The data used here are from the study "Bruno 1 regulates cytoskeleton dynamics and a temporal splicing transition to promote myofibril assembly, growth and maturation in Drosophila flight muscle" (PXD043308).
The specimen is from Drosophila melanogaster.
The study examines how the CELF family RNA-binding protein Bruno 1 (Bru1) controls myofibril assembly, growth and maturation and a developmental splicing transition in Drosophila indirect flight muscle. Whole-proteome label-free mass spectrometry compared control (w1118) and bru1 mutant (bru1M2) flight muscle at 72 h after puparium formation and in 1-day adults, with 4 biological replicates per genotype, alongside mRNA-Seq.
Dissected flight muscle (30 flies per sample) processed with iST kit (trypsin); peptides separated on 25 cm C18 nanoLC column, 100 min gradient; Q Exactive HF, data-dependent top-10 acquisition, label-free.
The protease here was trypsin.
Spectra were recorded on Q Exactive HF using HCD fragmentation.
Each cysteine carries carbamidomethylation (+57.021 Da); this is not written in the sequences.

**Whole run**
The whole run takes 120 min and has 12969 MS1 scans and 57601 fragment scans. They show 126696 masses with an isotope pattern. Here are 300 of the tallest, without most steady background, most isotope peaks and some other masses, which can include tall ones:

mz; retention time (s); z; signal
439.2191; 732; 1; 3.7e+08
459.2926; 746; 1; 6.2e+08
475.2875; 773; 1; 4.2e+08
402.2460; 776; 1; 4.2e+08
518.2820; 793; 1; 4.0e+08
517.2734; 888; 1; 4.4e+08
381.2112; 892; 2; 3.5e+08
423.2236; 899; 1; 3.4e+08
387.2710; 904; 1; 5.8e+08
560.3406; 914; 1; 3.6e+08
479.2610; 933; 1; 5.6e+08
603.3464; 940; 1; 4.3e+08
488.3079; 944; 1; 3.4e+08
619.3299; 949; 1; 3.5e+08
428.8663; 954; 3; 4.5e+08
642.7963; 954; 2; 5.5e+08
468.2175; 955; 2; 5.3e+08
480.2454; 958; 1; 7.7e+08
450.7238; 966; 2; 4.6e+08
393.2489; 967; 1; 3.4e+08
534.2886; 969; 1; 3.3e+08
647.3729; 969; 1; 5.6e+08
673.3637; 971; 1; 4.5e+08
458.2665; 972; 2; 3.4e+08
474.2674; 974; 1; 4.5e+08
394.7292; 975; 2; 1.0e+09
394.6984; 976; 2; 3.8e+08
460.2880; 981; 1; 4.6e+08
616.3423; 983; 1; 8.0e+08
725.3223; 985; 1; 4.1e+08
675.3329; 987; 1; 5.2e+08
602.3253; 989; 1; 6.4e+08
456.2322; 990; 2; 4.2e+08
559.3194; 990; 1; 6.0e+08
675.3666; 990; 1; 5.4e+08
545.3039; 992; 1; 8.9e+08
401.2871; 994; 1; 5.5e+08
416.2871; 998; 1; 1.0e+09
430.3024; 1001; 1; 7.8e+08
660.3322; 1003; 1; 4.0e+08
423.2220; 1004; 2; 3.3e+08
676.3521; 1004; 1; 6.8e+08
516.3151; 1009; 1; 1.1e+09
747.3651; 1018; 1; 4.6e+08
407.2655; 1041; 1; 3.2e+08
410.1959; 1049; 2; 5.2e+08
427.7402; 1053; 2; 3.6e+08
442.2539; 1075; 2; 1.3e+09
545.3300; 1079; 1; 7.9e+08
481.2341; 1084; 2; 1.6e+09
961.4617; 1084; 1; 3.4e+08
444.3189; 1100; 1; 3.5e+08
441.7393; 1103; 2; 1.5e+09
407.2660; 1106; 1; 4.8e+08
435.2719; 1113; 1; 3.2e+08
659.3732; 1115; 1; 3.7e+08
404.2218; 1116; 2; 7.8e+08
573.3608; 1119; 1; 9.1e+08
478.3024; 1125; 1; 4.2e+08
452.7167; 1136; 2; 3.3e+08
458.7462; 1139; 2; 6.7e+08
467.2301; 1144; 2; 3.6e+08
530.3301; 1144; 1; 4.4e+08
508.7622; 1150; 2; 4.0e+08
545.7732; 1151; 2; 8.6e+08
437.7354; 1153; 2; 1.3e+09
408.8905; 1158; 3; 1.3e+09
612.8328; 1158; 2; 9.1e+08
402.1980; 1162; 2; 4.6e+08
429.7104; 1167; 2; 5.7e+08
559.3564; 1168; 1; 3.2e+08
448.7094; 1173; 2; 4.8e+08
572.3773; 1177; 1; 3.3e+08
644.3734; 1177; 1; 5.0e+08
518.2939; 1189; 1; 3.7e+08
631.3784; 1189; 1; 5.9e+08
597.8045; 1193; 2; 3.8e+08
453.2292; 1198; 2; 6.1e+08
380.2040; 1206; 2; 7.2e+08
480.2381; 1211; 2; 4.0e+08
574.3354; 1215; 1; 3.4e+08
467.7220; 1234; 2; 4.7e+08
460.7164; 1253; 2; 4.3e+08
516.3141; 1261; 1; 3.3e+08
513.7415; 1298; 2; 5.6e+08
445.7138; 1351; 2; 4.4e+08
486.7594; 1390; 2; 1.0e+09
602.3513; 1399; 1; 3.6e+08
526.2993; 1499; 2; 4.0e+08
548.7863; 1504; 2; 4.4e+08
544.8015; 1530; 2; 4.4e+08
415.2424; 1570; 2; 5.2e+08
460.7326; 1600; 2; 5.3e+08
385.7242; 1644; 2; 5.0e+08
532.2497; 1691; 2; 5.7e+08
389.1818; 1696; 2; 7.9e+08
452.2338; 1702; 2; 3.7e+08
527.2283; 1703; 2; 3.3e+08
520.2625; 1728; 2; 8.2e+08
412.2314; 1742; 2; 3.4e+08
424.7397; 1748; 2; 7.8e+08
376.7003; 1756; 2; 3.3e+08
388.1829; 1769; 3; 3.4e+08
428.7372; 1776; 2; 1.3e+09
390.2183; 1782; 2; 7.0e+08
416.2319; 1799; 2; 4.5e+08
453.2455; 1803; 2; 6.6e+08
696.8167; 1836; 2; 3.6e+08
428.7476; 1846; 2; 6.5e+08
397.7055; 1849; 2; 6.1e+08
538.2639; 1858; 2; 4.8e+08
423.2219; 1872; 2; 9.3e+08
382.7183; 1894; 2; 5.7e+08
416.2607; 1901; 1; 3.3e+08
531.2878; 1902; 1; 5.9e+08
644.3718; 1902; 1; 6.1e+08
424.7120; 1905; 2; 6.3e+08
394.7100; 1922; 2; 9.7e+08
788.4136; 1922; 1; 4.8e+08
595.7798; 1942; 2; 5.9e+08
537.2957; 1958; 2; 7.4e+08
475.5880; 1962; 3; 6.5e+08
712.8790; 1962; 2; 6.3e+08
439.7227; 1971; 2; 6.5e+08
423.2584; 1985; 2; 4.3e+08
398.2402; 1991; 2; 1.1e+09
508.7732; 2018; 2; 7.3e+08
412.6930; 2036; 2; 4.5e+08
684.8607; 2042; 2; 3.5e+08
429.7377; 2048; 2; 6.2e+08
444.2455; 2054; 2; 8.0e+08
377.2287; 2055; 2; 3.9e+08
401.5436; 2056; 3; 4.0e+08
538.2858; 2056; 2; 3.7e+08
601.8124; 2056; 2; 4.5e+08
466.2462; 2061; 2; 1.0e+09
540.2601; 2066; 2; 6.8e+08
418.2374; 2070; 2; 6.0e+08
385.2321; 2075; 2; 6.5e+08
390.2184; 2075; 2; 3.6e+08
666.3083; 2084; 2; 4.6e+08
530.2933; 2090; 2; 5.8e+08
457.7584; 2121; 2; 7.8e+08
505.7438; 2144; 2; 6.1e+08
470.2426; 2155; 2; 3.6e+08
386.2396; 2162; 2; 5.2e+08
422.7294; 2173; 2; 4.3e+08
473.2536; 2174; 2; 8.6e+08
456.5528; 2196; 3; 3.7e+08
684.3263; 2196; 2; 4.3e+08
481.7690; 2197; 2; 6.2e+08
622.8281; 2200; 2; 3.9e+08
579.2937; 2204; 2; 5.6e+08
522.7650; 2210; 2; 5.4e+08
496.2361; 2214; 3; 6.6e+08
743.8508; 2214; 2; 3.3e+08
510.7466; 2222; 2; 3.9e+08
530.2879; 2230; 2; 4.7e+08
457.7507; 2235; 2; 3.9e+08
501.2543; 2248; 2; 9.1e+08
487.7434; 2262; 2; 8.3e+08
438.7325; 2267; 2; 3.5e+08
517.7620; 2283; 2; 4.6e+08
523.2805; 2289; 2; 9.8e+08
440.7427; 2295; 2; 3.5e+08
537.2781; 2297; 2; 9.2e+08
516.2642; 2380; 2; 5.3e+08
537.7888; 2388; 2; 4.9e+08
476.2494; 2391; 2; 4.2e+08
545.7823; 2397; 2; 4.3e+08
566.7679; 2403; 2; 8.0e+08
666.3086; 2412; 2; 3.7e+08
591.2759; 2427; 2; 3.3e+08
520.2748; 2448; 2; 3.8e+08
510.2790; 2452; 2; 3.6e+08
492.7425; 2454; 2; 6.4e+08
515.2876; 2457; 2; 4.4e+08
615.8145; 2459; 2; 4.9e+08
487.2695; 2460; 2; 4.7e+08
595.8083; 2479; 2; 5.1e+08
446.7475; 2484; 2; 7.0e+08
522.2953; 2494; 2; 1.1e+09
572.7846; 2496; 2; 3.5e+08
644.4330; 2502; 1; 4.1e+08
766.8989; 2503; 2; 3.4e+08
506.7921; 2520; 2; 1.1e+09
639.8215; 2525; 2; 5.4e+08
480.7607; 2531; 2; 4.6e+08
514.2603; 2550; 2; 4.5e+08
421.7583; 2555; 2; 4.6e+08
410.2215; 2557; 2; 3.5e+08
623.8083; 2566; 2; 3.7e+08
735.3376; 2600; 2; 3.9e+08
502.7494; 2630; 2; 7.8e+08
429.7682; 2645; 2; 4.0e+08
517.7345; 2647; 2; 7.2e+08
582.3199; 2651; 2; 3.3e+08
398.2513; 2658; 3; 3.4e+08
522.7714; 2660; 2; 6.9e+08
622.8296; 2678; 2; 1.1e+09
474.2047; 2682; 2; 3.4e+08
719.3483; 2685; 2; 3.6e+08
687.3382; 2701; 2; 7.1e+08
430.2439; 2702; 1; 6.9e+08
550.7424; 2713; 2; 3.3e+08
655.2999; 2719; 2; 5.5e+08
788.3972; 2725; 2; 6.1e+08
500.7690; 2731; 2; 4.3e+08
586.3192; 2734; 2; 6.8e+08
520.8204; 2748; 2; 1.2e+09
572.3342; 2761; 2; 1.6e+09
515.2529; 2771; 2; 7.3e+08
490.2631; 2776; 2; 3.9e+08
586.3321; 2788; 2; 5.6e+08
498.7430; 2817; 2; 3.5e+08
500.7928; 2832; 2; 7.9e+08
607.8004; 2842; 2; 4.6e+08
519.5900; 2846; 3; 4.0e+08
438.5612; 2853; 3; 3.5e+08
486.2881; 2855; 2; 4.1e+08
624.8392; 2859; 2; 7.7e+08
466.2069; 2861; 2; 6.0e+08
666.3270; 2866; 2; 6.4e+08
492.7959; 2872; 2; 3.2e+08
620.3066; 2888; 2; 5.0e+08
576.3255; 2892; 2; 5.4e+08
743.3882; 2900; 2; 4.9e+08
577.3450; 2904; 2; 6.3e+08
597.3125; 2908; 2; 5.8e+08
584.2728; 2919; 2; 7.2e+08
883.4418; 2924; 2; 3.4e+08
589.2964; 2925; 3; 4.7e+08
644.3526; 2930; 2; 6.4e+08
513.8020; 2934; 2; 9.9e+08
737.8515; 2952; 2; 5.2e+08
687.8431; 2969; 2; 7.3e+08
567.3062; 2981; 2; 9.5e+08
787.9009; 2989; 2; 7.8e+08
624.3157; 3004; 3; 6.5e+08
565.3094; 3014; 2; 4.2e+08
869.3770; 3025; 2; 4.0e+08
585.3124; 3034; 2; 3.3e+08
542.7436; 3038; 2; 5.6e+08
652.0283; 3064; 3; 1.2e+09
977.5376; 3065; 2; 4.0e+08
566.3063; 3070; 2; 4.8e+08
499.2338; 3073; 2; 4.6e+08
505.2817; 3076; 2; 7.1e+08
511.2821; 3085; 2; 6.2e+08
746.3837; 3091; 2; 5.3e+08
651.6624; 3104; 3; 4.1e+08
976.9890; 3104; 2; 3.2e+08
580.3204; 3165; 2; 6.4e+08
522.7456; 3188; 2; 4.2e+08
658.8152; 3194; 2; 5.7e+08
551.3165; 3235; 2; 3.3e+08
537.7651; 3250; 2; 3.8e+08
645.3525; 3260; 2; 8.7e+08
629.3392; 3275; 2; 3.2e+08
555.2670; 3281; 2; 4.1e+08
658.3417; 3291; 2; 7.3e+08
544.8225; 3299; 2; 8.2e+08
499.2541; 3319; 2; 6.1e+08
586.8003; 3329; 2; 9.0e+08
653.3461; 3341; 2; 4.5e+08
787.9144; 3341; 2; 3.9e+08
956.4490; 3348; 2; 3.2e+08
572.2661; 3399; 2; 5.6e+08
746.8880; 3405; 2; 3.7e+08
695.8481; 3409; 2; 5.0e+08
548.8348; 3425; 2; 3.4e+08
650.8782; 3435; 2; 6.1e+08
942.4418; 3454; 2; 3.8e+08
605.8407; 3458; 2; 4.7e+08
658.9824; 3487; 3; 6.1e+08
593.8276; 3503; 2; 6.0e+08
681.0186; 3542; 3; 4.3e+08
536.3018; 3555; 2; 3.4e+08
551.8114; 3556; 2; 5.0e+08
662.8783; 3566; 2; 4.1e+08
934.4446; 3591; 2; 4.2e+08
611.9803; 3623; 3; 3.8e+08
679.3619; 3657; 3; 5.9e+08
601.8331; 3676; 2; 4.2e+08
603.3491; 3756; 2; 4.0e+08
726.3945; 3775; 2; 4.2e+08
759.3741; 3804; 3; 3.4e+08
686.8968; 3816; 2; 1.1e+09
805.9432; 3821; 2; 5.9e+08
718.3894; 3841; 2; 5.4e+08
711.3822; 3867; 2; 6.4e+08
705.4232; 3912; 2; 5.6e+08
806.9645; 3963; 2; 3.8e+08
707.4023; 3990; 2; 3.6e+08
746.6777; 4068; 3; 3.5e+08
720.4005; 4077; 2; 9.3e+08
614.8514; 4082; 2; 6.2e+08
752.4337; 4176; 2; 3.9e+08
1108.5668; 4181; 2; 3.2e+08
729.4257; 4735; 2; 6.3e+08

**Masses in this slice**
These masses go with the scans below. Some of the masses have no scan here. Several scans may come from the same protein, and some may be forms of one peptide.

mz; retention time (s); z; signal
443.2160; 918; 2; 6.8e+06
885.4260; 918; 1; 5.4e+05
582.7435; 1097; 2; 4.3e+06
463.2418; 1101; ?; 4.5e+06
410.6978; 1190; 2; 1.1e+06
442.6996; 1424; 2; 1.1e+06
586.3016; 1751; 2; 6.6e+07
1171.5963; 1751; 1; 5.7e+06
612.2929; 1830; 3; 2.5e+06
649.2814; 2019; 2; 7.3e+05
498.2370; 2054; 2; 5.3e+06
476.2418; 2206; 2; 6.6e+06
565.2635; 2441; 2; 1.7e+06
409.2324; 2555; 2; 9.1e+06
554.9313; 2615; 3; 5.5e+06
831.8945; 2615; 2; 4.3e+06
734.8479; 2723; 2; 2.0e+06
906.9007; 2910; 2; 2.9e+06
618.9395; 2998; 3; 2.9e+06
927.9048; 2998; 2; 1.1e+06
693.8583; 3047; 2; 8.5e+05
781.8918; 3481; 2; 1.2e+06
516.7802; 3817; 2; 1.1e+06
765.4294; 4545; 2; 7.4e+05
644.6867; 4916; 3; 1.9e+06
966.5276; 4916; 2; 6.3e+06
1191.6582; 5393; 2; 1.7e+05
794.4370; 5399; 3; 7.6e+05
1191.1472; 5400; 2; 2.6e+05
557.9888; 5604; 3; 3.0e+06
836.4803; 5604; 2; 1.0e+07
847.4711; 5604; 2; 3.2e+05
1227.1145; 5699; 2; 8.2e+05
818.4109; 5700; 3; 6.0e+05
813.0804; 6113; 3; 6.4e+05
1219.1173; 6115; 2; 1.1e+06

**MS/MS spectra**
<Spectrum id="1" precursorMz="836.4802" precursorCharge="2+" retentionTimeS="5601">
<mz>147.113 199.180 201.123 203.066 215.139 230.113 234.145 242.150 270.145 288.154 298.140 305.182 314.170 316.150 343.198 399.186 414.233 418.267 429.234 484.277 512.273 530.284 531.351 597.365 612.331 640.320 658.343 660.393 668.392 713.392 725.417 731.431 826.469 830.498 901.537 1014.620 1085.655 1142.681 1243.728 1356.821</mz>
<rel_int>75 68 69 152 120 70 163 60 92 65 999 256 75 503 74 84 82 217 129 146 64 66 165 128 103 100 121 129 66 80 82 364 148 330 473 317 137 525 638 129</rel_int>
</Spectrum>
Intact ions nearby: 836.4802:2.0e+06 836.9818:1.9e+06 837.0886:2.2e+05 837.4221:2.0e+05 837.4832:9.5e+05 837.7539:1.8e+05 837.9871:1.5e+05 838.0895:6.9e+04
Leading candidate: DSLLTGALAVAELIASK (99%)
What each peak is: 147.113 [y1] | 201.123 [internal-SL] | 203.066 [b2] | 215.139 [internal-LT] | 230.113 [internal-TGA] | 234.145 [y2] | 242.150 [internal-GAL] | 288.154 [a3] | 298.140 [b3-18] | 305.182 [y3] | 314.170 [internal-AEL] | 316.150 [b3] | 343.198 [internal-LTGA] | 418.267 [y4] | 429.234 [b4] | 512.273 [b5-18] | 530.284 [b5] | 531.351 [y5] | 658.343 [b7] | 660.393 [y6] | 731.431 [y7] | 830.498 [y8] | 901.537 [y9] | 1014.620 [y10] | 1085.655 [y11] | 1142.681 [y12] | 1243.728 [y13] | 1356.821 [y14]

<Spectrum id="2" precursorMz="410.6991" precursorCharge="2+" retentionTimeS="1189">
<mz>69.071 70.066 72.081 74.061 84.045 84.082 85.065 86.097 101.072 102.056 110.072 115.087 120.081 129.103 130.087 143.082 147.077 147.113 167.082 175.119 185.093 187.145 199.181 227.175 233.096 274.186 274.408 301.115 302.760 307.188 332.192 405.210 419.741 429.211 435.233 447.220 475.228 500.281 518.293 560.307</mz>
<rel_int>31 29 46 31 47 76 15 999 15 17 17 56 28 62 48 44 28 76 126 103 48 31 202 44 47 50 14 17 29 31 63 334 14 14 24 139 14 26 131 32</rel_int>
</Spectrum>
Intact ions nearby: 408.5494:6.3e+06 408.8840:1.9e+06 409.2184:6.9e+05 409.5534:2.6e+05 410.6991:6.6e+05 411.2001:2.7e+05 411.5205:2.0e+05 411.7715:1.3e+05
Leading candidate: AAAGDYPR (90%)
What each peak is: 70.066 [immonium P] | 115.087 [a2] | 143.082 [b2] | 175.119 [y1] | 435.233 [y3]

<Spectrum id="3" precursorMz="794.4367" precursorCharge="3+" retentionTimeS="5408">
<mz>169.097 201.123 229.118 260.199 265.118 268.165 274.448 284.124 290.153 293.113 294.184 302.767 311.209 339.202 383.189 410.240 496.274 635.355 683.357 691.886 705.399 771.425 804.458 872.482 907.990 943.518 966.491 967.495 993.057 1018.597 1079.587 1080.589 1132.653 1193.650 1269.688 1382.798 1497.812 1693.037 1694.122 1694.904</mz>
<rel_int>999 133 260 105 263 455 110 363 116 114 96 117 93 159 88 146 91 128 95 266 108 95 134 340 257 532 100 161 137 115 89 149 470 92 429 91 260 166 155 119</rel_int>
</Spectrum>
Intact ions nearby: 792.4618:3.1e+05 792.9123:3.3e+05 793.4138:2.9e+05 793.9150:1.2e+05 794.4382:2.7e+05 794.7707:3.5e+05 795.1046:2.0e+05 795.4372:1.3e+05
Leading candidate: IDPAVAAFVDIHNTLVNSLMIK (99%)
What each peak is: 169.097 [internal-PA] | 201.123 [a2] | 229.118 [b2] | 260.199 [y2] | 268.165 [internal-PAV] | 284.124 [internal-DPA] | 290.153 [internal-AAF] | 339.202 [internal-PAVA] | 410.240 [internal-PAVAA] | 496.274 [b5] | 635.355 [y11^2] | 691.886 [y12^2] | 705.399 [y6] | 804.458 [y7] | 872.482 [y15^2] | 907.990 [y16^2] | 943.518 [y17^2] | 993.057 [y18^2] | 1018.597 [y9] | 1132.653 [y10] | 1269.688 [y11] | 1382.798 [y12] | 1497.812 [y13]

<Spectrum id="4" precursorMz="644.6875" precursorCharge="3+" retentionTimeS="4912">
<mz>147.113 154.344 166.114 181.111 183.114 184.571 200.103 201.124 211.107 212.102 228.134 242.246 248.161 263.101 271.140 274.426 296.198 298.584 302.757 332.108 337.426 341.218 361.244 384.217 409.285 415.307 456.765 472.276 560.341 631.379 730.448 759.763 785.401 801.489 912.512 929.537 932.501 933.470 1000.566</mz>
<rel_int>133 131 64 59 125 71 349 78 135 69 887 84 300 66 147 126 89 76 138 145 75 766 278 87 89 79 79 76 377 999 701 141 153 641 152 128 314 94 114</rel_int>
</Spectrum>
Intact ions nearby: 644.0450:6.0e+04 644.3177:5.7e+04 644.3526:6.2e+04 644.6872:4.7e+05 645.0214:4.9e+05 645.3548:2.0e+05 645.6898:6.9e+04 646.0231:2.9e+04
Leading candidate: LNLLSEDFAQAVAAQLTK (99%)
What each peak is: 147.113 [y1] | 183.114 [internal-LS-18] | 200.103 [internal-AQ] | 201.124 [internal-LS] | 211.107 [b2-17] | 228.134 [b2] | 248.161 [y2] | 263.101 [internal-DF] | 271.140 [internal-AQA] | 332.108 [internal-SED] | 341.218 [b3] | 361.244 [y3] | 456.765 [y9-17^2] | 472.276 [y4-17] | 560.341 [y5] | 631.379 [y6] | 730.448 [y7] | 785.401 [b7] | 801.489 [y8] | 912.512 [y9-17] | 929.537 [y9] | 1000.566 [y10]

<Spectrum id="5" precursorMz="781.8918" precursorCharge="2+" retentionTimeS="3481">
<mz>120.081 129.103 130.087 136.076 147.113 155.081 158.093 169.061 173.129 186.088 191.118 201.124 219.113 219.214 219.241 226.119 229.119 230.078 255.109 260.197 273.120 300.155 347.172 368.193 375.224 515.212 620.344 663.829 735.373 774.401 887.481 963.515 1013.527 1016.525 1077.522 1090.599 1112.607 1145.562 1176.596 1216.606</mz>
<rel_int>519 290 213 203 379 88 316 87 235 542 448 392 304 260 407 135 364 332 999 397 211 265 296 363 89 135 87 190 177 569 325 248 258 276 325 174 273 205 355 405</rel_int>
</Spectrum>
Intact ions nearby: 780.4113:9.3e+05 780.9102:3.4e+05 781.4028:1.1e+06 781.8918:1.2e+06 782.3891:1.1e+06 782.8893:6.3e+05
Leading candidate: AFQAEELGNDLDIK (99%)
What each peak is: 120.081 [immonium F] | 129.103 [y1-18] | 130.087 [y1-17] | 147.113 [y1] | 191.118 [a2] | 219.113 [b2] | 260.197 [y2] | 300.155 [internal-ELG] | 347.172 [b3] | 375.224 [y3] | 663.829 [y12-18^2] | 774.401 [y7] | 887.481 [y8] | 1016.525 [y9] | 1145.562 [y10] | 1216.606 [y11]

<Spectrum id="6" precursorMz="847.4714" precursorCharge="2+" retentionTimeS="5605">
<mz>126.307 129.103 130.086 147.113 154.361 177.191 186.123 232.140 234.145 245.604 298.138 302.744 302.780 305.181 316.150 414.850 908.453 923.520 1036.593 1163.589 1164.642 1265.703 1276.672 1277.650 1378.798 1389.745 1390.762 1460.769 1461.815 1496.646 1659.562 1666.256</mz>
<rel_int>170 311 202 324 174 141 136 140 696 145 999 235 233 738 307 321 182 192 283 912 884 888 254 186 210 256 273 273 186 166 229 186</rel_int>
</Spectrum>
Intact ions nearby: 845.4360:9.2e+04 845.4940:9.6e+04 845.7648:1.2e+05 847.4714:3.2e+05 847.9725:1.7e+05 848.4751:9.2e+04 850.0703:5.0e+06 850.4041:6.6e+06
Against scan 1, this peptide measures about 21.98 Da heavier. Recurring here: that scan's b3, y1, y2 and y3. Shifted by that mass: scan 1's y9 to 923.520, y10 to 1036.593, y12 to 1164.642, y13 to 1265.703, y14 to 1378.798.
Leading candidate: DSLLTGALAVAELIASK with a sodium ion in place of a proton (+21.982 Da) (unlocalised) (90%)
What each peak is: 129.103 [y1-18] | 130.086 [y1-17] | 147.113 [y1] | 234.145 [y2] | 298.138 [b3-18] | 305.181 [y3] | 316.150 [b3] | 923.520 [y9] | 1036.593 [y10] | 1163.589 [b12] | 1164.642 [y12] | 1265.703 [y13] | 1276.672 [b13] | 1378.798 [y14] | 1389.745 [b14] | 1460.769 [b15]

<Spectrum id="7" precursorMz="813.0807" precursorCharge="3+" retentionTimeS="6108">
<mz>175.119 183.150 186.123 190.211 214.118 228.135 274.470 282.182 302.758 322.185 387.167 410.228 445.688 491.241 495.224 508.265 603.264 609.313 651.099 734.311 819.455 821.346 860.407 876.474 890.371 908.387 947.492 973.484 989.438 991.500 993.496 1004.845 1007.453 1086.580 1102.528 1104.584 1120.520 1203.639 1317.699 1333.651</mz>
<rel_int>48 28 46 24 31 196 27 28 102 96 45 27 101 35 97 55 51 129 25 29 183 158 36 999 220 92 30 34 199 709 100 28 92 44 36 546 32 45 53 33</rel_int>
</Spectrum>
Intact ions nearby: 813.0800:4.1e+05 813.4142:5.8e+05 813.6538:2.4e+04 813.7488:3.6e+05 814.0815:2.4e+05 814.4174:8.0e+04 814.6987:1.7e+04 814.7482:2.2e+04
Leading candidate: SPMASFAESVLNVIDGPITWFR (99%)
What each peak is: 175.119 [y1] | 186.123 [internal-NV-28] | 214.118 [internal-NV] | 228.135 [internal-LN] | 322.185 [y2] | 387.167 [b4] | 410.228 [y6^2] | 491.241 [y3-17] | 508.265 [y3] | 603.264 [b6-18] | 609.313 [y4] | 819.455 [y6] | 821.346 [b8] | 876.474 [y7] | 890.371 [b9-18] | 908.387 [b9] | 973.484 [y8-18] | 989.438 [b10-18] | 991.500 [y8] | 1007.453 [b10] | 1086.580 [y9-18] | 1102.528 [b11-18] | 1104.584 [y9] | 1120.520 [b11] | 1203.639 [y10] | 1317.699 [y11] | 1333.651 [b13]

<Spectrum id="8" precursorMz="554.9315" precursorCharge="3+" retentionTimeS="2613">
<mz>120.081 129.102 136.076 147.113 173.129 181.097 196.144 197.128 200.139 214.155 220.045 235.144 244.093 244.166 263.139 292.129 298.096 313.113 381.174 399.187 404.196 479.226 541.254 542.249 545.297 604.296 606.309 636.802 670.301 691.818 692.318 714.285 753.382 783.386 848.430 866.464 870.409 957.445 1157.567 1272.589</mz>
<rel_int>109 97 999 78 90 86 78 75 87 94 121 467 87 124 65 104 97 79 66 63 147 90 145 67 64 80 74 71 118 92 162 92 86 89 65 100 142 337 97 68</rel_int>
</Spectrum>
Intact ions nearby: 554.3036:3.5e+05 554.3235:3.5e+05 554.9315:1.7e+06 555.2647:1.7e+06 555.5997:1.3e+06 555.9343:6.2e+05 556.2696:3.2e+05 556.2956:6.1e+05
Leading candidate: VYQDSISSLEHCPK (99%)
What each peak is: 129.102 [y1-18] | 136.076 [immonium Y] | 147.113 [y1] | 235.144 [a2] | 244.093 [internal-QD] | 244.166 [y2] | 263.139 [b2] | 292.129 [internal-YQ] | 298.096 [internal-HC] | 404.196 [y3] | 479.226 [y8^2] | 541.254 [y4] | 636.802 [y11^2] | 670.301 [y5] | 691.818 [y12-18^2] | 692.318 [y12-17^2] | 783.386 [y6] | 870.409 [y7] | 957.445 [y8] | 1157.567 [y10] | 1272.589 [y11]

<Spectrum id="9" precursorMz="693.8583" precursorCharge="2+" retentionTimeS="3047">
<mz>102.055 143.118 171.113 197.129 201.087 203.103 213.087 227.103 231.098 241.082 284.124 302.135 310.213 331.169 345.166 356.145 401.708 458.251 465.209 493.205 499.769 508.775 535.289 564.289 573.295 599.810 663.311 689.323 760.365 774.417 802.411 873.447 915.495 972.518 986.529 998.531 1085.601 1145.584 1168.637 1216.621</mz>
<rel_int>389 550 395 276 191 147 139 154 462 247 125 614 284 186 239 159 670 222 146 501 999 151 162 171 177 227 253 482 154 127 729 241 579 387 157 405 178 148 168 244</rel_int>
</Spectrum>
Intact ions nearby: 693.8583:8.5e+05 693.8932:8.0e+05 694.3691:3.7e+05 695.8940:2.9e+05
Leading candidate: [Formyl]-ATTVAPVQVTDEK (30%)
What each peak is: 102.055 [immonium E] | 201.087 [b2] | 284.124 [b3-18] | 302.135 [b3] | 458.251 [y8^2] | 573.295 [y5-18] | 915.495 [y8] | 986.529 [y9] | 1085.601 [y10] | 1168.637 [y11-18]

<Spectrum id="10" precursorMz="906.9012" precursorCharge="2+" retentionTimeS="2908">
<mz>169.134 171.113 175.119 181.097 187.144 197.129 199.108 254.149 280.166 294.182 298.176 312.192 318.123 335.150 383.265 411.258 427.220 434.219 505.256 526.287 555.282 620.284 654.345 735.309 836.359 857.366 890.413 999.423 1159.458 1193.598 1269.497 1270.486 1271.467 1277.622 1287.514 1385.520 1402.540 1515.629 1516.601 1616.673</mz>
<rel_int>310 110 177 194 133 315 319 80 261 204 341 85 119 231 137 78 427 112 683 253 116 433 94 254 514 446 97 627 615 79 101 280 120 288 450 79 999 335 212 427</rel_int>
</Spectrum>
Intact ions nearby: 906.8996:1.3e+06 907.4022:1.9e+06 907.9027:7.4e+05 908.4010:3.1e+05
Leading candidate: VPTIDQCYTDDAVCR (99%)
What each peak is: 169.134 [a2] | 171.113 [internal-AV] | 175.119 [y1] | 181.097 [internal-PT-18] | 197.129 [b2] | 199.108 [internal-PT] | 280.166 [b3-18] | 294.182 [internal-PTI-18] | 298.176 [b3] | 312.192 [internal-PTI] | 318.123 [y2-17] | 335.150 [y2] | 383.265 [a4] | 411.258 [b4] | 427.220 [internal-PTID] | 434.219 [y3] | 505.256 [y4] | 526.287 [b5] | 555.282 [internal-PTIDQ] | 620.284 [y5] | 654.345 [b6] | 735.309 [y6] | 836.359 [y7] | 857.366 [y14^2] | 999.423 [y8] | 1159.458 [y9] | 1269.497 [y10-18] | 1270.486 [y10-17] | 1287.514 [y10] | 1385.520 [y11-17] | 1402.540 [y11] | 1515.629 [y12] | 1616.673 [y13]

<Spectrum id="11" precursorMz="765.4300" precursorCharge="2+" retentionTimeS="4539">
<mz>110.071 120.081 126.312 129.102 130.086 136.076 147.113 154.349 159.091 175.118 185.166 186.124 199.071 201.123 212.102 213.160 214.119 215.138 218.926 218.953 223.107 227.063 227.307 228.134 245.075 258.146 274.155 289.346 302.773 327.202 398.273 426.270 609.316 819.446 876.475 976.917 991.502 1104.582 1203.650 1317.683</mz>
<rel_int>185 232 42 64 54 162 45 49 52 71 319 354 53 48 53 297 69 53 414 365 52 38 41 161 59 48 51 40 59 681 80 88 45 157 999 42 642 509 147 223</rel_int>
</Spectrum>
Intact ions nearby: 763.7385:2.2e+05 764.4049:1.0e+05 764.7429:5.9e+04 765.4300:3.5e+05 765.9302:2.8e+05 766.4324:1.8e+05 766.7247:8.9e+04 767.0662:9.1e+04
Relative to scan 7, this peptide measures about 907.37 Da lighter. Shared peaks include scan 7's y1, y4, y6, y7, y8, y9, y10 and y11. Moved by the same mass: that scan's b13 to 426.270 (b4 here).
Leading candidate: VLNVIDGPITWFR (99%)
What each peak is: 120.081 [immonium F] | 159.091 [immonium W] | 175.118 [y1] | 185.166 [a2] | 186.124 [internal-NV-28] | 213.160 [b2] | 214.119 [internal-NV] | 215.138 [internal-IT] | 228.134 [internal-LN] | 327.202 [b3] | 398.273 [a4] | 426.270 [b4] | 609.316 [y4] | 819.446 [y6] | 876.475 [y7] | 991.502 [y8] | 1104.582 [y9] | 1203.650 [y10] | 1317.683 [y11]

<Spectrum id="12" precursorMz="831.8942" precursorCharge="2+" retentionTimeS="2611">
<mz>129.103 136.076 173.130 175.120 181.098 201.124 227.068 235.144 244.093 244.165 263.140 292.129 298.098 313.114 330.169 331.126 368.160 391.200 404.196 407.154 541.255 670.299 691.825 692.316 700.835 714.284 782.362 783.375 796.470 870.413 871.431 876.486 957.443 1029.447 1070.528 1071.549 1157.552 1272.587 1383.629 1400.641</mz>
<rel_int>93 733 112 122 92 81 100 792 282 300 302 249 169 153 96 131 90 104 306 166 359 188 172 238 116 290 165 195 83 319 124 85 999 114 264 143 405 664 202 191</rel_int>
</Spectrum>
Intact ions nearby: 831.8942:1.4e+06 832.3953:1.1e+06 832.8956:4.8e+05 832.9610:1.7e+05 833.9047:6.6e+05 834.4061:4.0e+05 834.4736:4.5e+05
The same neutral mass as scan 8, in a different charge state and at about the same time. The peaks in common include scan 8's y3, y4, y5, y6, y7, y8, y10 and y11.
Leading candidate: VYQDSISSLEHCPK (99%)
What each peak is: 129.103 [y1-18] | 136.076 [immonium Y] | 173.130 [internal-SI-28] | 201.124 [internal-SI] | 235.144 [a2] | 244.093 [internal-QD] | 244.165 [y2] | 263.140 [b2] | 292.129 [internal-YQ] | 298.098 [internal-HC] | 313.114 [internal-QDS-18] | 331.126 [internal-QDS] | 391.200 [b3] | 404.196 [y3] | 407.154 [internal-YQD] | 541.255 [y4] | 670.299 [y5] | 691.825 [y12-18^2] | 692.316 [y12-17^2] | 700.835 [y12^2] | 782.362 [y13^2] | 783.375 [y6] | 870.413 [y7] | 957.443 [y8] | 1070.528 [y9] | 1157.552 [y10] | 1272.587 [y11] | 1383.629 [y12-17] | 1400.641 [y12]

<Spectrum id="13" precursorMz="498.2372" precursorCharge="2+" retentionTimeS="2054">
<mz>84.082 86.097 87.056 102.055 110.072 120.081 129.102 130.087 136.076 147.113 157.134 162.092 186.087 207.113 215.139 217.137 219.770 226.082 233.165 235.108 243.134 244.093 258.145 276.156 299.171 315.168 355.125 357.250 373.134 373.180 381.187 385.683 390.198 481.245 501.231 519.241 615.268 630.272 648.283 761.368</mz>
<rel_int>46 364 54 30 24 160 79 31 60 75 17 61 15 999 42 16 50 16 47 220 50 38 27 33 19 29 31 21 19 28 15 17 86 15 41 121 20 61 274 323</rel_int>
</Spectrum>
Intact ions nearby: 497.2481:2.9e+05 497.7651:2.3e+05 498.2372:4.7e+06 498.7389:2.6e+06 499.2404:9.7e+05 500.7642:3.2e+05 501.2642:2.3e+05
Leading candidate: SFIEENEK (99%)
What each peak is: 84.082 [immonium K-17] | 86.097 [immonium L/I] | 87.056 [immonium N] | 102.055 [immonium E] | 120.081 [immonium F] | 129.102 [y1-18] | 130.087 [y1-17] | 147.113 [y1] | 207.113 [a2] | 215.139 [internal-IE-28] | 226.082 [internal-EN-18] | 235.108 [b2] | 243.134 [internal-IE] | 244.093 [internal-EN] | 258.145 [y2-18] | 276.156 [y2] | 355.125 [internal-EEN-18] | 373.134 [internal-EEN] | 381.187 [y6^2] | 390.198 [y3] | 501.231 [y4-18] | 519.241 [y4] | 630.272 [y5-18] | 648.283 [y5] | 761.368 [y6]

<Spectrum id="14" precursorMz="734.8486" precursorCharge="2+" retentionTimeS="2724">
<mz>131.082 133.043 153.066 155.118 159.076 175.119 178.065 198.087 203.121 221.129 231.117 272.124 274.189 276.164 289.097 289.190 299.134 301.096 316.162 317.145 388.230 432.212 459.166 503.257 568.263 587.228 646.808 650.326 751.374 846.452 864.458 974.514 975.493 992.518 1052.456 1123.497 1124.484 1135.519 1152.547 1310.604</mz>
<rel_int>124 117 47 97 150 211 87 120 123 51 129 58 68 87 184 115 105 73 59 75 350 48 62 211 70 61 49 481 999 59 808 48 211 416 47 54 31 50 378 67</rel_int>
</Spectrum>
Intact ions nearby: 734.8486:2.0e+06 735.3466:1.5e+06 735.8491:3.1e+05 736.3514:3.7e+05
Leading candidate: ASGTCQLTFDNVR (99%)
What each peak is: 131.082 [a2] | 133.043 [immonium C(cam)] | 159.076 [b2] | 175.119 [y1] | 198.087 [b3-18] | 274.189 [y2] | 289.097 [internal-CQ] | 299.134 [b4-18] | 317.145 [b4] | 388.230 [y3] | 459.166 [b5-18] | 503.257 [y4] | 568.263 [y9-17^2] | 587.228 [b6-18] | 646.808 [y11-18^2] | 650.326 [y5] | 751.374 [y6] | 846.452 [y7-18] | 864.458 [y7] | 974.514 [y8-18] | 975.493 [y8-17] | 992.518 [y8] | 1135.519 [y9-17] | 1152.547 [y9] | 1310.604 [y11]

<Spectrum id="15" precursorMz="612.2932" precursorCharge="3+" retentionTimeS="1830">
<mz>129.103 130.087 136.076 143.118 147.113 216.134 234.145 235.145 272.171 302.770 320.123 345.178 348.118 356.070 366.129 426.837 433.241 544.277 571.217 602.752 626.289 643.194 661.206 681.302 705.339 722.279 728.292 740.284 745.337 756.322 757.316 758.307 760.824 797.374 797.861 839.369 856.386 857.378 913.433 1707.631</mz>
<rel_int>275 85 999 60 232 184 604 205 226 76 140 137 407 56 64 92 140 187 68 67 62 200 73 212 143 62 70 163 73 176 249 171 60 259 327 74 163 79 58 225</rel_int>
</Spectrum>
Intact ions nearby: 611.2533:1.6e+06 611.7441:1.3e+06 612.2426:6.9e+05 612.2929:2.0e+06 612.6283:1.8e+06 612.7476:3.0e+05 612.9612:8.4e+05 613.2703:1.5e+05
Leading candidate: unidentified

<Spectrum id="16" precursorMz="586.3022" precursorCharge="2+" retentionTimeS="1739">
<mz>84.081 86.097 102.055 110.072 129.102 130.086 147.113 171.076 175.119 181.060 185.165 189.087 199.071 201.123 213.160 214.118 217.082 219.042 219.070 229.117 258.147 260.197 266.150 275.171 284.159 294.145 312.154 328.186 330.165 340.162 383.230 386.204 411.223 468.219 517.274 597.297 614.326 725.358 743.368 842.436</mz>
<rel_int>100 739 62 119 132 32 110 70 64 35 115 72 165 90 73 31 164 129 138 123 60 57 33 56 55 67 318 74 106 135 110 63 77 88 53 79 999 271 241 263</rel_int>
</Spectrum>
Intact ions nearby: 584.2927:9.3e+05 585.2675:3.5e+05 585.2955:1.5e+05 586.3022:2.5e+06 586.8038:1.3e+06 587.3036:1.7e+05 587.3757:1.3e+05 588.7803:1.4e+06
Leading candidate: ESIVEPNQQK (99%)
What each peak is: 84.081 [immonium K-17] | 86.097 [immonium L/I] | 102.055 [a1] | 129.102 [y1-18] | 130.086 [y1-17] | 147.113 [y1] | 185.165 [internal-IV-28] | 189.087 [a2] | 199.071 [b2-18] | 201.123 [internal-SI] | 213.160 [internal-IV] | 217.082 [b2] | 229.117 [internal-VE] | 258.147 [y2-17] | 275.171 [y2] | 312.154 [b3-18] | 330.165 [b3] | 340.162 [internal-PNQ] | 386.204 [y3-17] | 411.223 [b4-18] | 468.219 [internal-PNQQ] | 517.274 [y4] | 597.297 [y5-17] | 614.326 [y5] | 725.358 [y6-18] | 743.368 [y6] | 842.436 [y7]

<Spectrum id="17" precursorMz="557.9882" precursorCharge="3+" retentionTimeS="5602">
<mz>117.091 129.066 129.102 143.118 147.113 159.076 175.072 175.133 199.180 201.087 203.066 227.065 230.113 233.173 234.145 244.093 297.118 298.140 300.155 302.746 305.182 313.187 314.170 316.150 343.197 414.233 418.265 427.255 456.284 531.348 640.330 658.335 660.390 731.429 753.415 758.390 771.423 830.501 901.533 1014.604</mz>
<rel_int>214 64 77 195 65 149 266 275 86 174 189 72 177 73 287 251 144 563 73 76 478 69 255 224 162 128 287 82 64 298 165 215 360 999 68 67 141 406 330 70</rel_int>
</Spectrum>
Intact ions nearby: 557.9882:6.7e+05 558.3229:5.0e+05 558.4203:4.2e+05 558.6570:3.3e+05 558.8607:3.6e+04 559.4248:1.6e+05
Same neutral mass as scan 1, at another charge and at about the same time. The peaks in common include that scan's y2, y3, y4, y5, y6, y7, y8 and y9.
Leading candidate: DSLLTGALAVAELIASK (99%)
What each peak is: 129.066 [internal-GA] | 129.102 [y1-18] | 147.113 [y1] | 159.076 [internal-TG] | 175.072 [a2] | 201.087 [internal-AE] | 203.066 [b2] | 230.113 [internal-TGA] | 234.145 [y2] | 298.140 [b3-18] | 300.155 [internal-VAE] | 305.182 [y3] | 313.187 [internal-GALA] | 314.170 [internal-AEL] | 316.150 [b3] | 343.197 [internal-LTGA] | 418.265 [y4] | 427.255 [internal-AELI] | 531.348 [y5] | 640.330 [b7-18] | 658.335 [b7] | 660.390 [y6] | 731.429 [y7] | 753.415 [b8-18] | 771.423 [b8] | 830.501 [y8] | 901.533 [y9]

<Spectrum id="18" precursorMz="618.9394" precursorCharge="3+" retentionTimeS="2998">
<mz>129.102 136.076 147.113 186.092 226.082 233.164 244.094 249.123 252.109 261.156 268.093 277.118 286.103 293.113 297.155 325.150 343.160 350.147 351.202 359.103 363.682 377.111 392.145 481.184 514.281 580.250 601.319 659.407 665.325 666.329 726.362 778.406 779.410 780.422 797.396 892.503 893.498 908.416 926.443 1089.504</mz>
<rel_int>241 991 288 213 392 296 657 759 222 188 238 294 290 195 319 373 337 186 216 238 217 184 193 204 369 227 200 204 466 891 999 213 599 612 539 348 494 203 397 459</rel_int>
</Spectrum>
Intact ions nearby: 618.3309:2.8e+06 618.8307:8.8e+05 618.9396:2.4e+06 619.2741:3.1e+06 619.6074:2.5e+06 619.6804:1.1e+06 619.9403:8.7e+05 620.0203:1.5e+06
Leading candidate: FEDCTLYEAPDHMVK (99%)
What each peak is: 129.102 [y1-18] | 136.076 [immonium Y] | 147.113 [y1] | 249.123 [a2] | 277.118 [b2] | 350.147 [internal-PDH] | 359.103 [internal-DCT-18] | 363.682 [y6^2] | 377.111 [internal-DCT] | 392.145 [b3] | 481.184 [internal-PDHM] | 514.281 [y4] | 726.362 [y6] | 797.396 [y7] | 926.443 [y8] | 1089.504 [y9]

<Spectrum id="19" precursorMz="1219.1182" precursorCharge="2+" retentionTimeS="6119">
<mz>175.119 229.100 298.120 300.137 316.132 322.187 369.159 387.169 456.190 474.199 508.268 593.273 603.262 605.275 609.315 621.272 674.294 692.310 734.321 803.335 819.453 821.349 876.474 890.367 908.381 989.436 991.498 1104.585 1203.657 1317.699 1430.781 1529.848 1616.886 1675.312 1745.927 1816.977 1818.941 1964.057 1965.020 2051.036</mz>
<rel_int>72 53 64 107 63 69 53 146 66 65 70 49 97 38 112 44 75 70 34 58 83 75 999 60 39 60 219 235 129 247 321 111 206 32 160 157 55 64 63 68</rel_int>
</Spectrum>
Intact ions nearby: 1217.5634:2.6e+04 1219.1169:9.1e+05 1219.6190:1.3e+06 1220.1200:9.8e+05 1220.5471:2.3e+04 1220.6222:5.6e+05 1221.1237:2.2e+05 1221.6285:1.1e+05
Same neutral mass as scan 7, in a different charge state and at about the same time. Shared peaks include that scan's y3, y4, y6, y7, y8, y9, y10 and y11.
Leading candidate: SPMASFAESVLNVIDGPITWFR (99%)
What each peak is: 175.119 [y1] | 229.100 [internal-PM] | 298.120 [b3-18] | 300.137 [internal-PMA] | 316.132 [b3] | 322.187 [y2] | 369.159 [b4-18] | 387.169 [b4] | 456.190 [b5-18] | 474.199 [b5] | 508.268 [y3] | 593.273 [a6] | 603.262 [b6-18] | 605.275 [internal-PMASFA] | 609.315 [y4] | 621.272 [b6] | 674.294 [b7-18] | 692.310 [b7] | 803.335 [b8-18] | 819.453 [y6] | 821.349 [b8] | 876.474 [y7] | 890.367 [b9-18] | 908.381 [b9] | 989.436 [b10-18] | 991.498 [y8] | 1104.585 [y9] | 1203.657 [y10] | 1317.699 [y11] | 1430.781 [y12] | 1529.848 [y13] | 1616.886 [y14] | 1745.927 [y15] | 1816.977 [y16] | 1964.057 [y17] | 2051.036 [y18]

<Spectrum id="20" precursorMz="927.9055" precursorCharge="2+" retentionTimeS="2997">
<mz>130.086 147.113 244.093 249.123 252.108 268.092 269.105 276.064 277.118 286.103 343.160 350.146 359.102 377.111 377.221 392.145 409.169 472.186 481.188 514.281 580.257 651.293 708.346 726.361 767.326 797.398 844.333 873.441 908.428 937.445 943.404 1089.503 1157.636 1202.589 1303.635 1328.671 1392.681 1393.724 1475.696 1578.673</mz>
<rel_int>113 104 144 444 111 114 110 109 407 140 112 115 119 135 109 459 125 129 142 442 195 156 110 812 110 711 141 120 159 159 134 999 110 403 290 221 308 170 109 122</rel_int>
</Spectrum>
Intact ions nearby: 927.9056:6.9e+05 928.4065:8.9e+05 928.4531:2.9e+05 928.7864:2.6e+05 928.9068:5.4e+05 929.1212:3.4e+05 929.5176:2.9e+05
Same neutral mass as scan 18, at another charge and at about the same time. The peaks in common include that scan's b2, b3, y1, y4, y6, y7 and y9.
Leading candidate: FEDCTLYEAPDHMVK (99%)
What each peak is: 130.086 [y1-17] | 147.113 [y1] | 249.123 [a2] | 269.105 [internal-HM] | 276.064 [internal-DC] | 277.118 [b2] | 350.146 [internal-PDH] | 359.102 [internal-DCT-18] | 377.111 [internal-DCT] | 377.221 [y3] | 392.145 [b3] | 481.188 [internal-PDHM] | 514.281 [y4] | 580.257 [internal-PDHMV] | 708.346 [y6-18] | 726.361 [y6] | 797.398 [y7] | 908.428 [y8-18] | 1089.503 [y9] | 1202.589 [y10] | 1303.635 [y11]

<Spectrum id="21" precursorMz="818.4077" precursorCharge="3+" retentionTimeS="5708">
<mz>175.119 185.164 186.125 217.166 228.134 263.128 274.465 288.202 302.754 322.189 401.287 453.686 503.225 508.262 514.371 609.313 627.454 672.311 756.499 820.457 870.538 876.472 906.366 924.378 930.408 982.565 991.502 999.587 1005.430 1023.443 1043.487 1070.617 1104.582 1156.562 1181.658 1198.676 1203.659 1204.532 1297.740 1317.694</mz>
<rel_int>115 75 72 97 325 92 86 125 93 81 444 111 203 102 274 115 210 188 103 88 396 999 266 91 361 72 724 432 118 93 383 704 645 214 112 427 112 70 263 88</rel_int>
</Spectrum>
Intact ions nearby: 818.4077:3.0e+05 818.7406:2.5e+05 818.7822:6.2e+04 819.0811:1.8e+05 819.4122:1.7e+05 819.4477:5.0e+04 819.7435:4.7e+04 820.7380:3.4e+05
Relative to scan 19, this peptide measures about 15.98 Da heavier. The peaks in common include scan 19's y2, y3, y4, y7, y8, y9, y10 and y11. Shifted by that mass: that scan's b9 to 924.378.
Leading candidate: SPM[Oxidation]ASFAESVLNVIDGPITWFR (99%)
What each peak is: 175.119 [y1] | 322.189 [y2] | 508.262 [y3] | 609.313 [y4] | 876.472 [y7] | 906.366 [b9-18] | 924.378 [b9] | 991.502 [y8] | 1005.430 [b10-18] | 1023.443 [b10] | 1104.582 [y9] | 1203.659 [y10] | 1317.694 [y11]

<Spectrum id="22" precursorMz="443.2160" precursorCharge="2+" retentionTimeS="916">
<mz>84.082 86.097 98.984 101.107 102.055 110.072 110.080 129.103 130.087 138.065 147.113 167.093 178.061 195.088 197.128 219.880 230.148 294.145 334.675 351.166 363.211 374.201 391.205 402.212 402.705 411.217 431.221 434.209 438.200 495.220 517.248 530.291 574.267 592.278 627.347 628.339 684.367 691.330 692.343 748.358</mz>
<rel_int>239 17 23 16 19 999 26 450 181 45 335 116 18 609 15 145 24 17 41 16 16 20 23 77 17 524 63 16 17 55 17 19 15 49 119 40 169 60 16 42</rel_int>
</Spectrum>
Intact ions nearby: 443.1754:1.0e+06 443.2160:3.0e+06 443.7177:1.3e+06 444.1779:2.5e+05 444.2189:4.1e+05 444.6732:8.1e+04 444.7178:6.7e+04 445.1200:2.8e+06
Leading candidate: HGPVGSGM[Oxidation]K (99%)
What each peak is: 101.107 [immonium K] | 110.072 [immonium H] | 129.103 [y1-18] | 130.087 [y1-17] | 147.113 [y1] | 167.093 [a2] | 195.088 [b2] | 197.128 [internal-PV] | 230.148 [y2-64] | 294.145 [y2] | 351.166 [y3] | 363.211 [a4] | 374.201 [y4-64] | 391.205 [b4] | 431.221 [y5-64] | 434.209 [prec-18^2] | 438.200 [y4] | 495.220 [y5] | 517.248 [b6-18] | 530.291 [y6-64] | 574.267 [b7-18] | 592.278 [b7] | 748.358 [y8]

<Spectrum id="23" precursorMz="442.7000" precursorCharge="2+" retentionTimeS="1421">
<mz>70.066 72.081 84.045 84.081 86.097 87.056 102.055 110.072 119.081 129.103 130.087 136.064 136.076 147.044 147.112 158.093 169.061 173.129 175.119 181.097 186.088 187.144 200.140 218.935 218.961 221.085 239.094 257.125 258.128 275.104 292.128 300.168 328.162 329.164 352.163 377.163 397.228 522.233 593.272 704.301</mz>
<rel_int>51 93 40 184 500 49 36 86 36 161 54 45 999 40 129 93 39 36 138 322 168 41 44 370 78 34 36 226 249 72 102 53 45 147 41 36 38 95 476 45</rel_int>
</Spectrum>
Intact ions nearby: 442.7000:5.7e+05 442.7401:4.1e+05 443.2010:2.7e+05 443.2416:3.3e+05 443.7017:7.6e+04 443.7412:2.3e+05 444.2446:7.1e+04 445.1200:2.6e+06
Leading candidate: YQASMER (90%)
What each peak is: 84.045 [immonium E-18] | 102.055 [immonium E] | 136.076 [immonium Y] | 158.093 [y1-17] | 175.119 [y1] | 275.104 [b2-17] | 292.128 [b2] | 352.163 [y6-18^2] | 522.233 [y4] | 593.272 [y5] | 704.301 [y6-17]

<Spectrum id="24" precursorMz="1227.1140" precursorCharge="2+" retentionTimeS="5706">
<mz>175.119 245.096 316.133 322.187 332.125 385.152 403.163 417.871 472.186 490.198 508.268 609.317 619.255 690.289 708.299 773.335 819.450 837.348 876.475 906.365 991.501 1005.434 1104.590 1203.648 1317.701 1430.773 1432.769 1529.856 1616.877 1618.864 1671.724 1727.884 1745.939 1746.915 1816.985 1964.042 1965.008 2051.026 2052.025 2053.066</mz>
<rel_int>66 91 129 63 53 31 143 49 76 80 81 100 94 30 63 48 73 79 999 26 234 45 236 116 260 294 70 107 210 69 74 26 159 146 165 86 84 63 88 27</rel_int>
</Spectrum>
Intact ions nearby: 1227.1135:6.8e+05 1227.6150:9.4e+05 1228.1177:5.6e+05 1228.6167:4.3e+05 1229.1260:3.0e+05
The same neutral mass as scan 21, at another charge and at about the same time. Shared peaks include scan 21's y2, y3, y4, y7, y8, y9, y10 and y11.
Leading candidate: SPM[Oxidation]ASFAESVLNVIDGPITWFR (99%)
What each peak is: 175.119 [y1] | 245.096 [internal-PM[Oxidation]] | 316.133 [internal-PM[Oxidation]A] | 322.187 [y2] | 332.125 [b3] | 385.152 [b4-18] | 403.163 [b4] | 472.186 [b5-18] | 490.198 [b5] | 508.268 [y3] | 609.317 [y4] | 619.255 [b6-18] | 690.289 [b7-18] | 708.299 [b7] | 819.450 [y6] | 837.348 [b8] | 876.475 [y7] | 906.365 [b9-18] | 991.501 [y8] | 1005.434 [b10-18] | 1104.590 [y9] | 1203.648 [y10] | 1317.701 [y11] | 1430.773 [y12] | 1529.856 [y13] | 1616.877 [y14] | 1727.884 [y15-18] | 1745.939 [y15] | 1816.985 [y16] | 1964.042 [y17] | 2051.026 [y18] | 2052.025 [y18 M+1]

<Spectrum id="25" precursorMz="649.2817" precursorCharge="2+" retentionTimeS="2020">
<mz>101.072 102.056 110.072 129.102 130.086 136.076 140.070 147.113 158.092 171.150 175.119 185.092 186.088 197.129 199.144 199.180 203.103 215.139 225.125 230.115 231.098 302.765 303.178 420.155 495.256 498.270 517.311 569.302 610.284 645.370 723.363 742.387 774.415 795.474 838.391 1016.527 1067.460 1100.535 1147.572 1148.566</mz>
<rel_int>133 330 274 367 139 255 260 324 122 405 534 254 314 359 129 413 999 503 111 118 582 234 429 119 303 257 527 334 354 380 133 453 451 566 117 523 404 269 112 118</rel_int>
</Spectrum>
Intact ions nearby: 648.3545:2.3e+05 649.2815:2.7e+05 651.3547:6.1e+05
Leading candidate: TENDDIDGYQK (99%)
What each peak is: 101.072 [immonium Q] | 102.056 [immonium E] | 129.102 [y1-18] | 130.086 [y1-17] | 136.076 [immonium Y] | 147.113 [y1] | 203.103 [a2] | 231.098 [b2] | 495.256 [y4] | 610.284 [y5] | 723.363 [y6] | 838.391 [y7] | 1067.460 [y9]

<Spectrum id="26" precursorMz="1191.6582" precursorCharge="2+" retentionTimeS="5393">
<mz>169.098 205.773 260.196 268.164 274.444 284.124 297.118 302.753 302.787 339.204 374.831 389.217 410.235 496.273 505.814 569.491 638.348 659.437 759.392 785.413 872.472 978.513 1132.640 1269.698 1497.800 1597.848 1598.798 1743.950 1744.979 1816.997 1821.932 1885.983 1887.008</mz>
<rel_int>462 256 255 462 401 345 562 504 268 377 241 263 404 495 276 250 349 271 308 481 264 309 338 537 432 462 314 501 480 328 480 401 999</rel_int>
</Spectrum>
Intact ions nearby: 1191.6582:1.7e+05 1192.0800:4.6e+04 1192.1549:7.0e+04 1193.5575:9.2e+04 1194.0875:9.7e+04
Leading candidate: IDPAVAAFVDIHNTLVNSLMIK selected as M+1 (90%)
What each peak is: 260.196 [y2] | 268.164 [internal-PAV] | 284.124 [internal-DPA] | 389.217 [internal-VAAF] | 410.235 [internal-PAVAA] | 496.273 [b5] | 638.348 [b7] | 785.413 [b8] | 872.472 [y15^2] | 1132.640 [y10] | 1269.698 [y11] | 1497.800 [y13] | 1743.950 [y15] | 1885.983 [y17]

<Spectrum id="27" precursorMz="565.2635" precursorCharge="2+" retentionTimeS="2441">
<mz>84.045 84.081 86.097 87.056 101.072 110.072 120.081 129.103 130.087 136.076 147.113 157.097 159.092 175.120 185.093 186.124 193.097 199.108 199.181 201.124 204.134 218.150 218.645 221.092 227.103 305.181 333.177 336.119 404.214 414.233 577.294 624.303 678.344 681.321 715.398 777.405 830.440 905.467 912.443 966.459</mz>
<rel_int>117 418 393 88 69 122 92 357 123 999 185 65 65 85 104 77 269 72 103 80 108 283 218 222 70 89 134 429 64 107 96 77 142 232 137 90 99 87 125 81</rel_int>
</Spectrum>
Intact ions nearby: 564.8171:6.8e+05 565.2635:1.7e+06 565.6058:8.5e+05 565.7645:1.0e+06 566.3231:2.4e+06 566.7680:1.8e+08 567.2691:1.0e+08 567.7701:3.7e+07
Leading candidate: YGDLGGYAN[Deamidated]AK (99%)
What each peak is: 84.081 [immonium K-17] | 86.097 [immonium L/I] | 129.103 [y1-18] | 130.087 [y1-17] | 136.076 [immonium Y] | 147.113 [y1] | 193.097 [a2] | 201.124 [y2-17] | 218.150 [y2] | 221.092 [b2] | 333.177 [y3] | 336.119 [b3] | 404.214 [y4] | 624.303 [y6] | 681.321 [y7] | 966.459 [y10]

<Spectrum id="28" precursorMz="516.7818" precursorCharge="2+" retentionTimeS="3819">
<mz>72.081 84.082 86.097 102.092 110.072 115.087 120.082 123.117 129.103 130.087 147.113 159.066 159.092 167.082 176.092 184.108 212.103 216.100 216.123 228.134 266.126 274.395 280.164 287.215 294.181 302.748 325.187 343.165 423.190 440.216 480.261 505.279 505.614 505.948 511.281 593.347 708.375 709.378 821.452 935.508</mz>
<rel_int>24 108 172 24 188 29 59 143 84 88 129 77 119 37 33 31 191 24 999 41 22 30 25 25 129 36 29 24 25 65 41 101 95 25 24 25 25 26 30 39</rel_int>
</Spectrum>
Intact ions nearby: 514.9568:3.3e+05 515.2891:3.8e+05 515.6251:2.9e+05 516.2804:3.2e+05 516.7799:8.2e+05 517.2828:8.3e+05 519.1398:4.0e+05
Leading candidate: PNLDLWFK (99%)
What each peak is: 84.082 [immonium K-17] | 86.097 [immonium L/I] | 120.082 [immonium F] | 129.103 [y1-18] | 130.087 [y1-17] | 147.113 [y1] | 159.092 [immonium W] | 184.108 [a2] | 212.103 [b2] | 294.181 [y2] | 325.187 [b3] | 423.190 [b4-17] | 440.216 [b4] | 480.261 [y3] | 593.347 [y4] | 708.375 [y5] | 821.452 [y6] | 935.508 [y7]

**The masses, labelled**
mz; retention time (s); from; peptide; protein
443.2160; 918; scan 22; HGPVGSGM[Oxidation]K; ND-PDSW
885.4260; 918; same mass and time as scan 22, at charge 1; HGPVGSGM[Oxidation]K; ND-PDSW
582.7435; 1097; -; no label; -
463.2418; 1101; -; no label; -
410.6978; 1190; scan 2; AAAGDYPR; Nuclear protein MDM1 (A8JQV3)
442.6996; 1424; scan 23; YQASMER; Ggamma30A
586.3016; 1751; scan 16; ESIVEPNQQK; ND-PDSW
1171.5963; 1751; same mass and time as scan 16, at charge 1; ESIVEPNQQK; ND-PDSW
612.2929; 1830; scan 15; no label; -
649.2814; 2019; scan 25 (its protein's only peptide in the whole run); TENDDIDGYQK; eIF3j (rests on one peptide)
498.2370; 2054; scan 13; SFIEENEK; Ggamma30A
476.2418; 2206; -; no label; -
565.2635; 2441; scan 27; YGDLGGYAN[Deamidated]AK; ND-PDSW
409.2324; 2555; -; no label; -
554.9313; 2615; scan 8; VYQDSISSLEHCPK; Delta(3,5)-Delta(2,4)-dienoyl-CoA isomerase, mitochondrial (Q9W5W8)
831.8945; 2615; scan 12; VYQDSISSLEHCPK; Delta(3,5)-Delta(2,4)-dienoyl-CoA isomerase, mitochondrial (Q9W5W8)
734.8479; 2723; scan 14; ASGTCQLTFDNVR; Short/branched chain specific acyl-CoA dehydrogenase, mitochondrial (Q9VVU1)
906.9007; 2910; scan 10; VPTIDQCYTDDAVCR; ND-PDSW
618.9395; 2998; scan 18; FEDCTLYEAPDHMVK; ND-PDSW
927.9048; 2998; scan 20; FEDCTLYEAPDHMVK; ND-PDSW
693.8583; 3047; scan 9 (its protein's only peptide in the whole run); [Formyl]-ATTVAPVQVTDEK (only a guess); tnc, if the peptide is right (rests on one peptide)
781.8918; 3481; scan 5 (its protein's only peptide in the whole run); AFQAEELGNDLDIK; sel (rests on one peptide)
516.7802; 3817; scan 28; PNLDLWFK; Nuclear protein MDM1 (A8JQV3)
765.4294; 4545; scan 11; VLNVIDGPITWFR; ND-PDSW
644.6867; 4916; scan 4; LNLLSEDFAQAVAAQLTK; Delta(3,5)-Delta(2,4)-dienoyl-CoA isomerase, mitochondrial (Q9W5W8)
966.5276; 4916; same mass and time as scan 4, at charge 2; LNLLSEDFAQAVAAQLTK; Delta(3,5)-Delta(2,4)-dienoyl-CoA isomerase, mitochondrial (Q9W5W8)
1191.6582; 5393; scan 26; IDPAVAAFVDIHNTLVNSLMIK selected as M+1; Short/branched chain specific acyl-CoA dehydrogenase, mitochondrial (Q9VVU1)
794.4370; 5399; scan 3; IDPAVAAFVDIHNTLVNSLMIK; Short/branched chain specific acyl-CoA dehydrogenase, mitochondrial (Q9VVU1)
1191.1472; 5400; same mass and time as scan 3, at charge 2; IDPAVAAFVDIHNTLVNSLMIK; Short/branched chain specific acyl-CoA dehydrogenase, mitochondrial (Q9VVU1)
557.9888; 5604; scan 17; DSLLTGALAVAELIASK; Delta(3,5)-Delta(2,4)-dienoyl-CoA isomerase, mitochondrial (Q9W5W8)
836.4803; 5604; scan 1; DSLLTGALAVAELIASK; Delta(3,5)-Delta(2,4)-dienoyl-CoA isomerase, mitochondrial (Q9W5W8)
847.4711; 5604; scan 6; DSLLTGALAVAELIASK and a sodium ion in place of a proton (+21.982 Da), position not fixed by the fragments; Delta(3,5)-Delta(2,4)-dienoyl-CoA isomerase, mitochondrial (Q9W5W8)
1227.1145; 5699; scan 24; SPM[Oxidation]ASFAESVLNVIDGPITWFR; ND-PDSW
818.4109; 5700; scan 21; SPM[Oxidation]ASFAESVLNVIDGPITWFR; ND-PDSW
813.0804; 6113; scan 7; SPMASFAESVLNVIDGPITWFR; ND-PDSW
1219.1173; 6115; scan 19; SPMASFAESVLNVIDGPITWFR; ND-PDSW

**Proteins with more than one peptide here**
- Scans 1, 4, 6, 8, 12 and 17: 3 peptides of Delta(3,5)-Delta(2,4)-dienoyl-CoA isomerase, mitochondrial (Dmel\CG9577, Q9W5W8). These scans cover residues 134-147, 237-253 and 286-303 of its 312 residues.
- Scans 2 and 28: 2 peptides of Nuclear protein MDM1 (Dmel\CG17816, A8JQV3). These scans cover residues 178-185 and 342-349 of its 882 residues.
- Scans 3, 14 and 26: 2 peptides of Short/branched chain specific acyl-CoA dehydrogenase, mitochondrial (GH07925p, Q9VVU1). These scans cover residues 111-132 and 237-249 of its 414 residues.
- Scans 7, 10, 11, 16, 18, 19, 20, 21, 22, 24 and 27: 7 peptides of NADH dehydrogenase [ubiquinone] 1 beta subcomplex subunit 10 (ND-PDSW, Q9VQR2). These scans cover residues 6-37, 48-62, 87-101, 120-130 and 146-154 of its 159 residues.
- Scans 13 and 23: 2 peptides of Guanine nucleotide-binding protein subunit gamma-e (Ggamma30A, Q9NFZ3). These scans cover residues 23-29 and 41-48 of its 72 residues.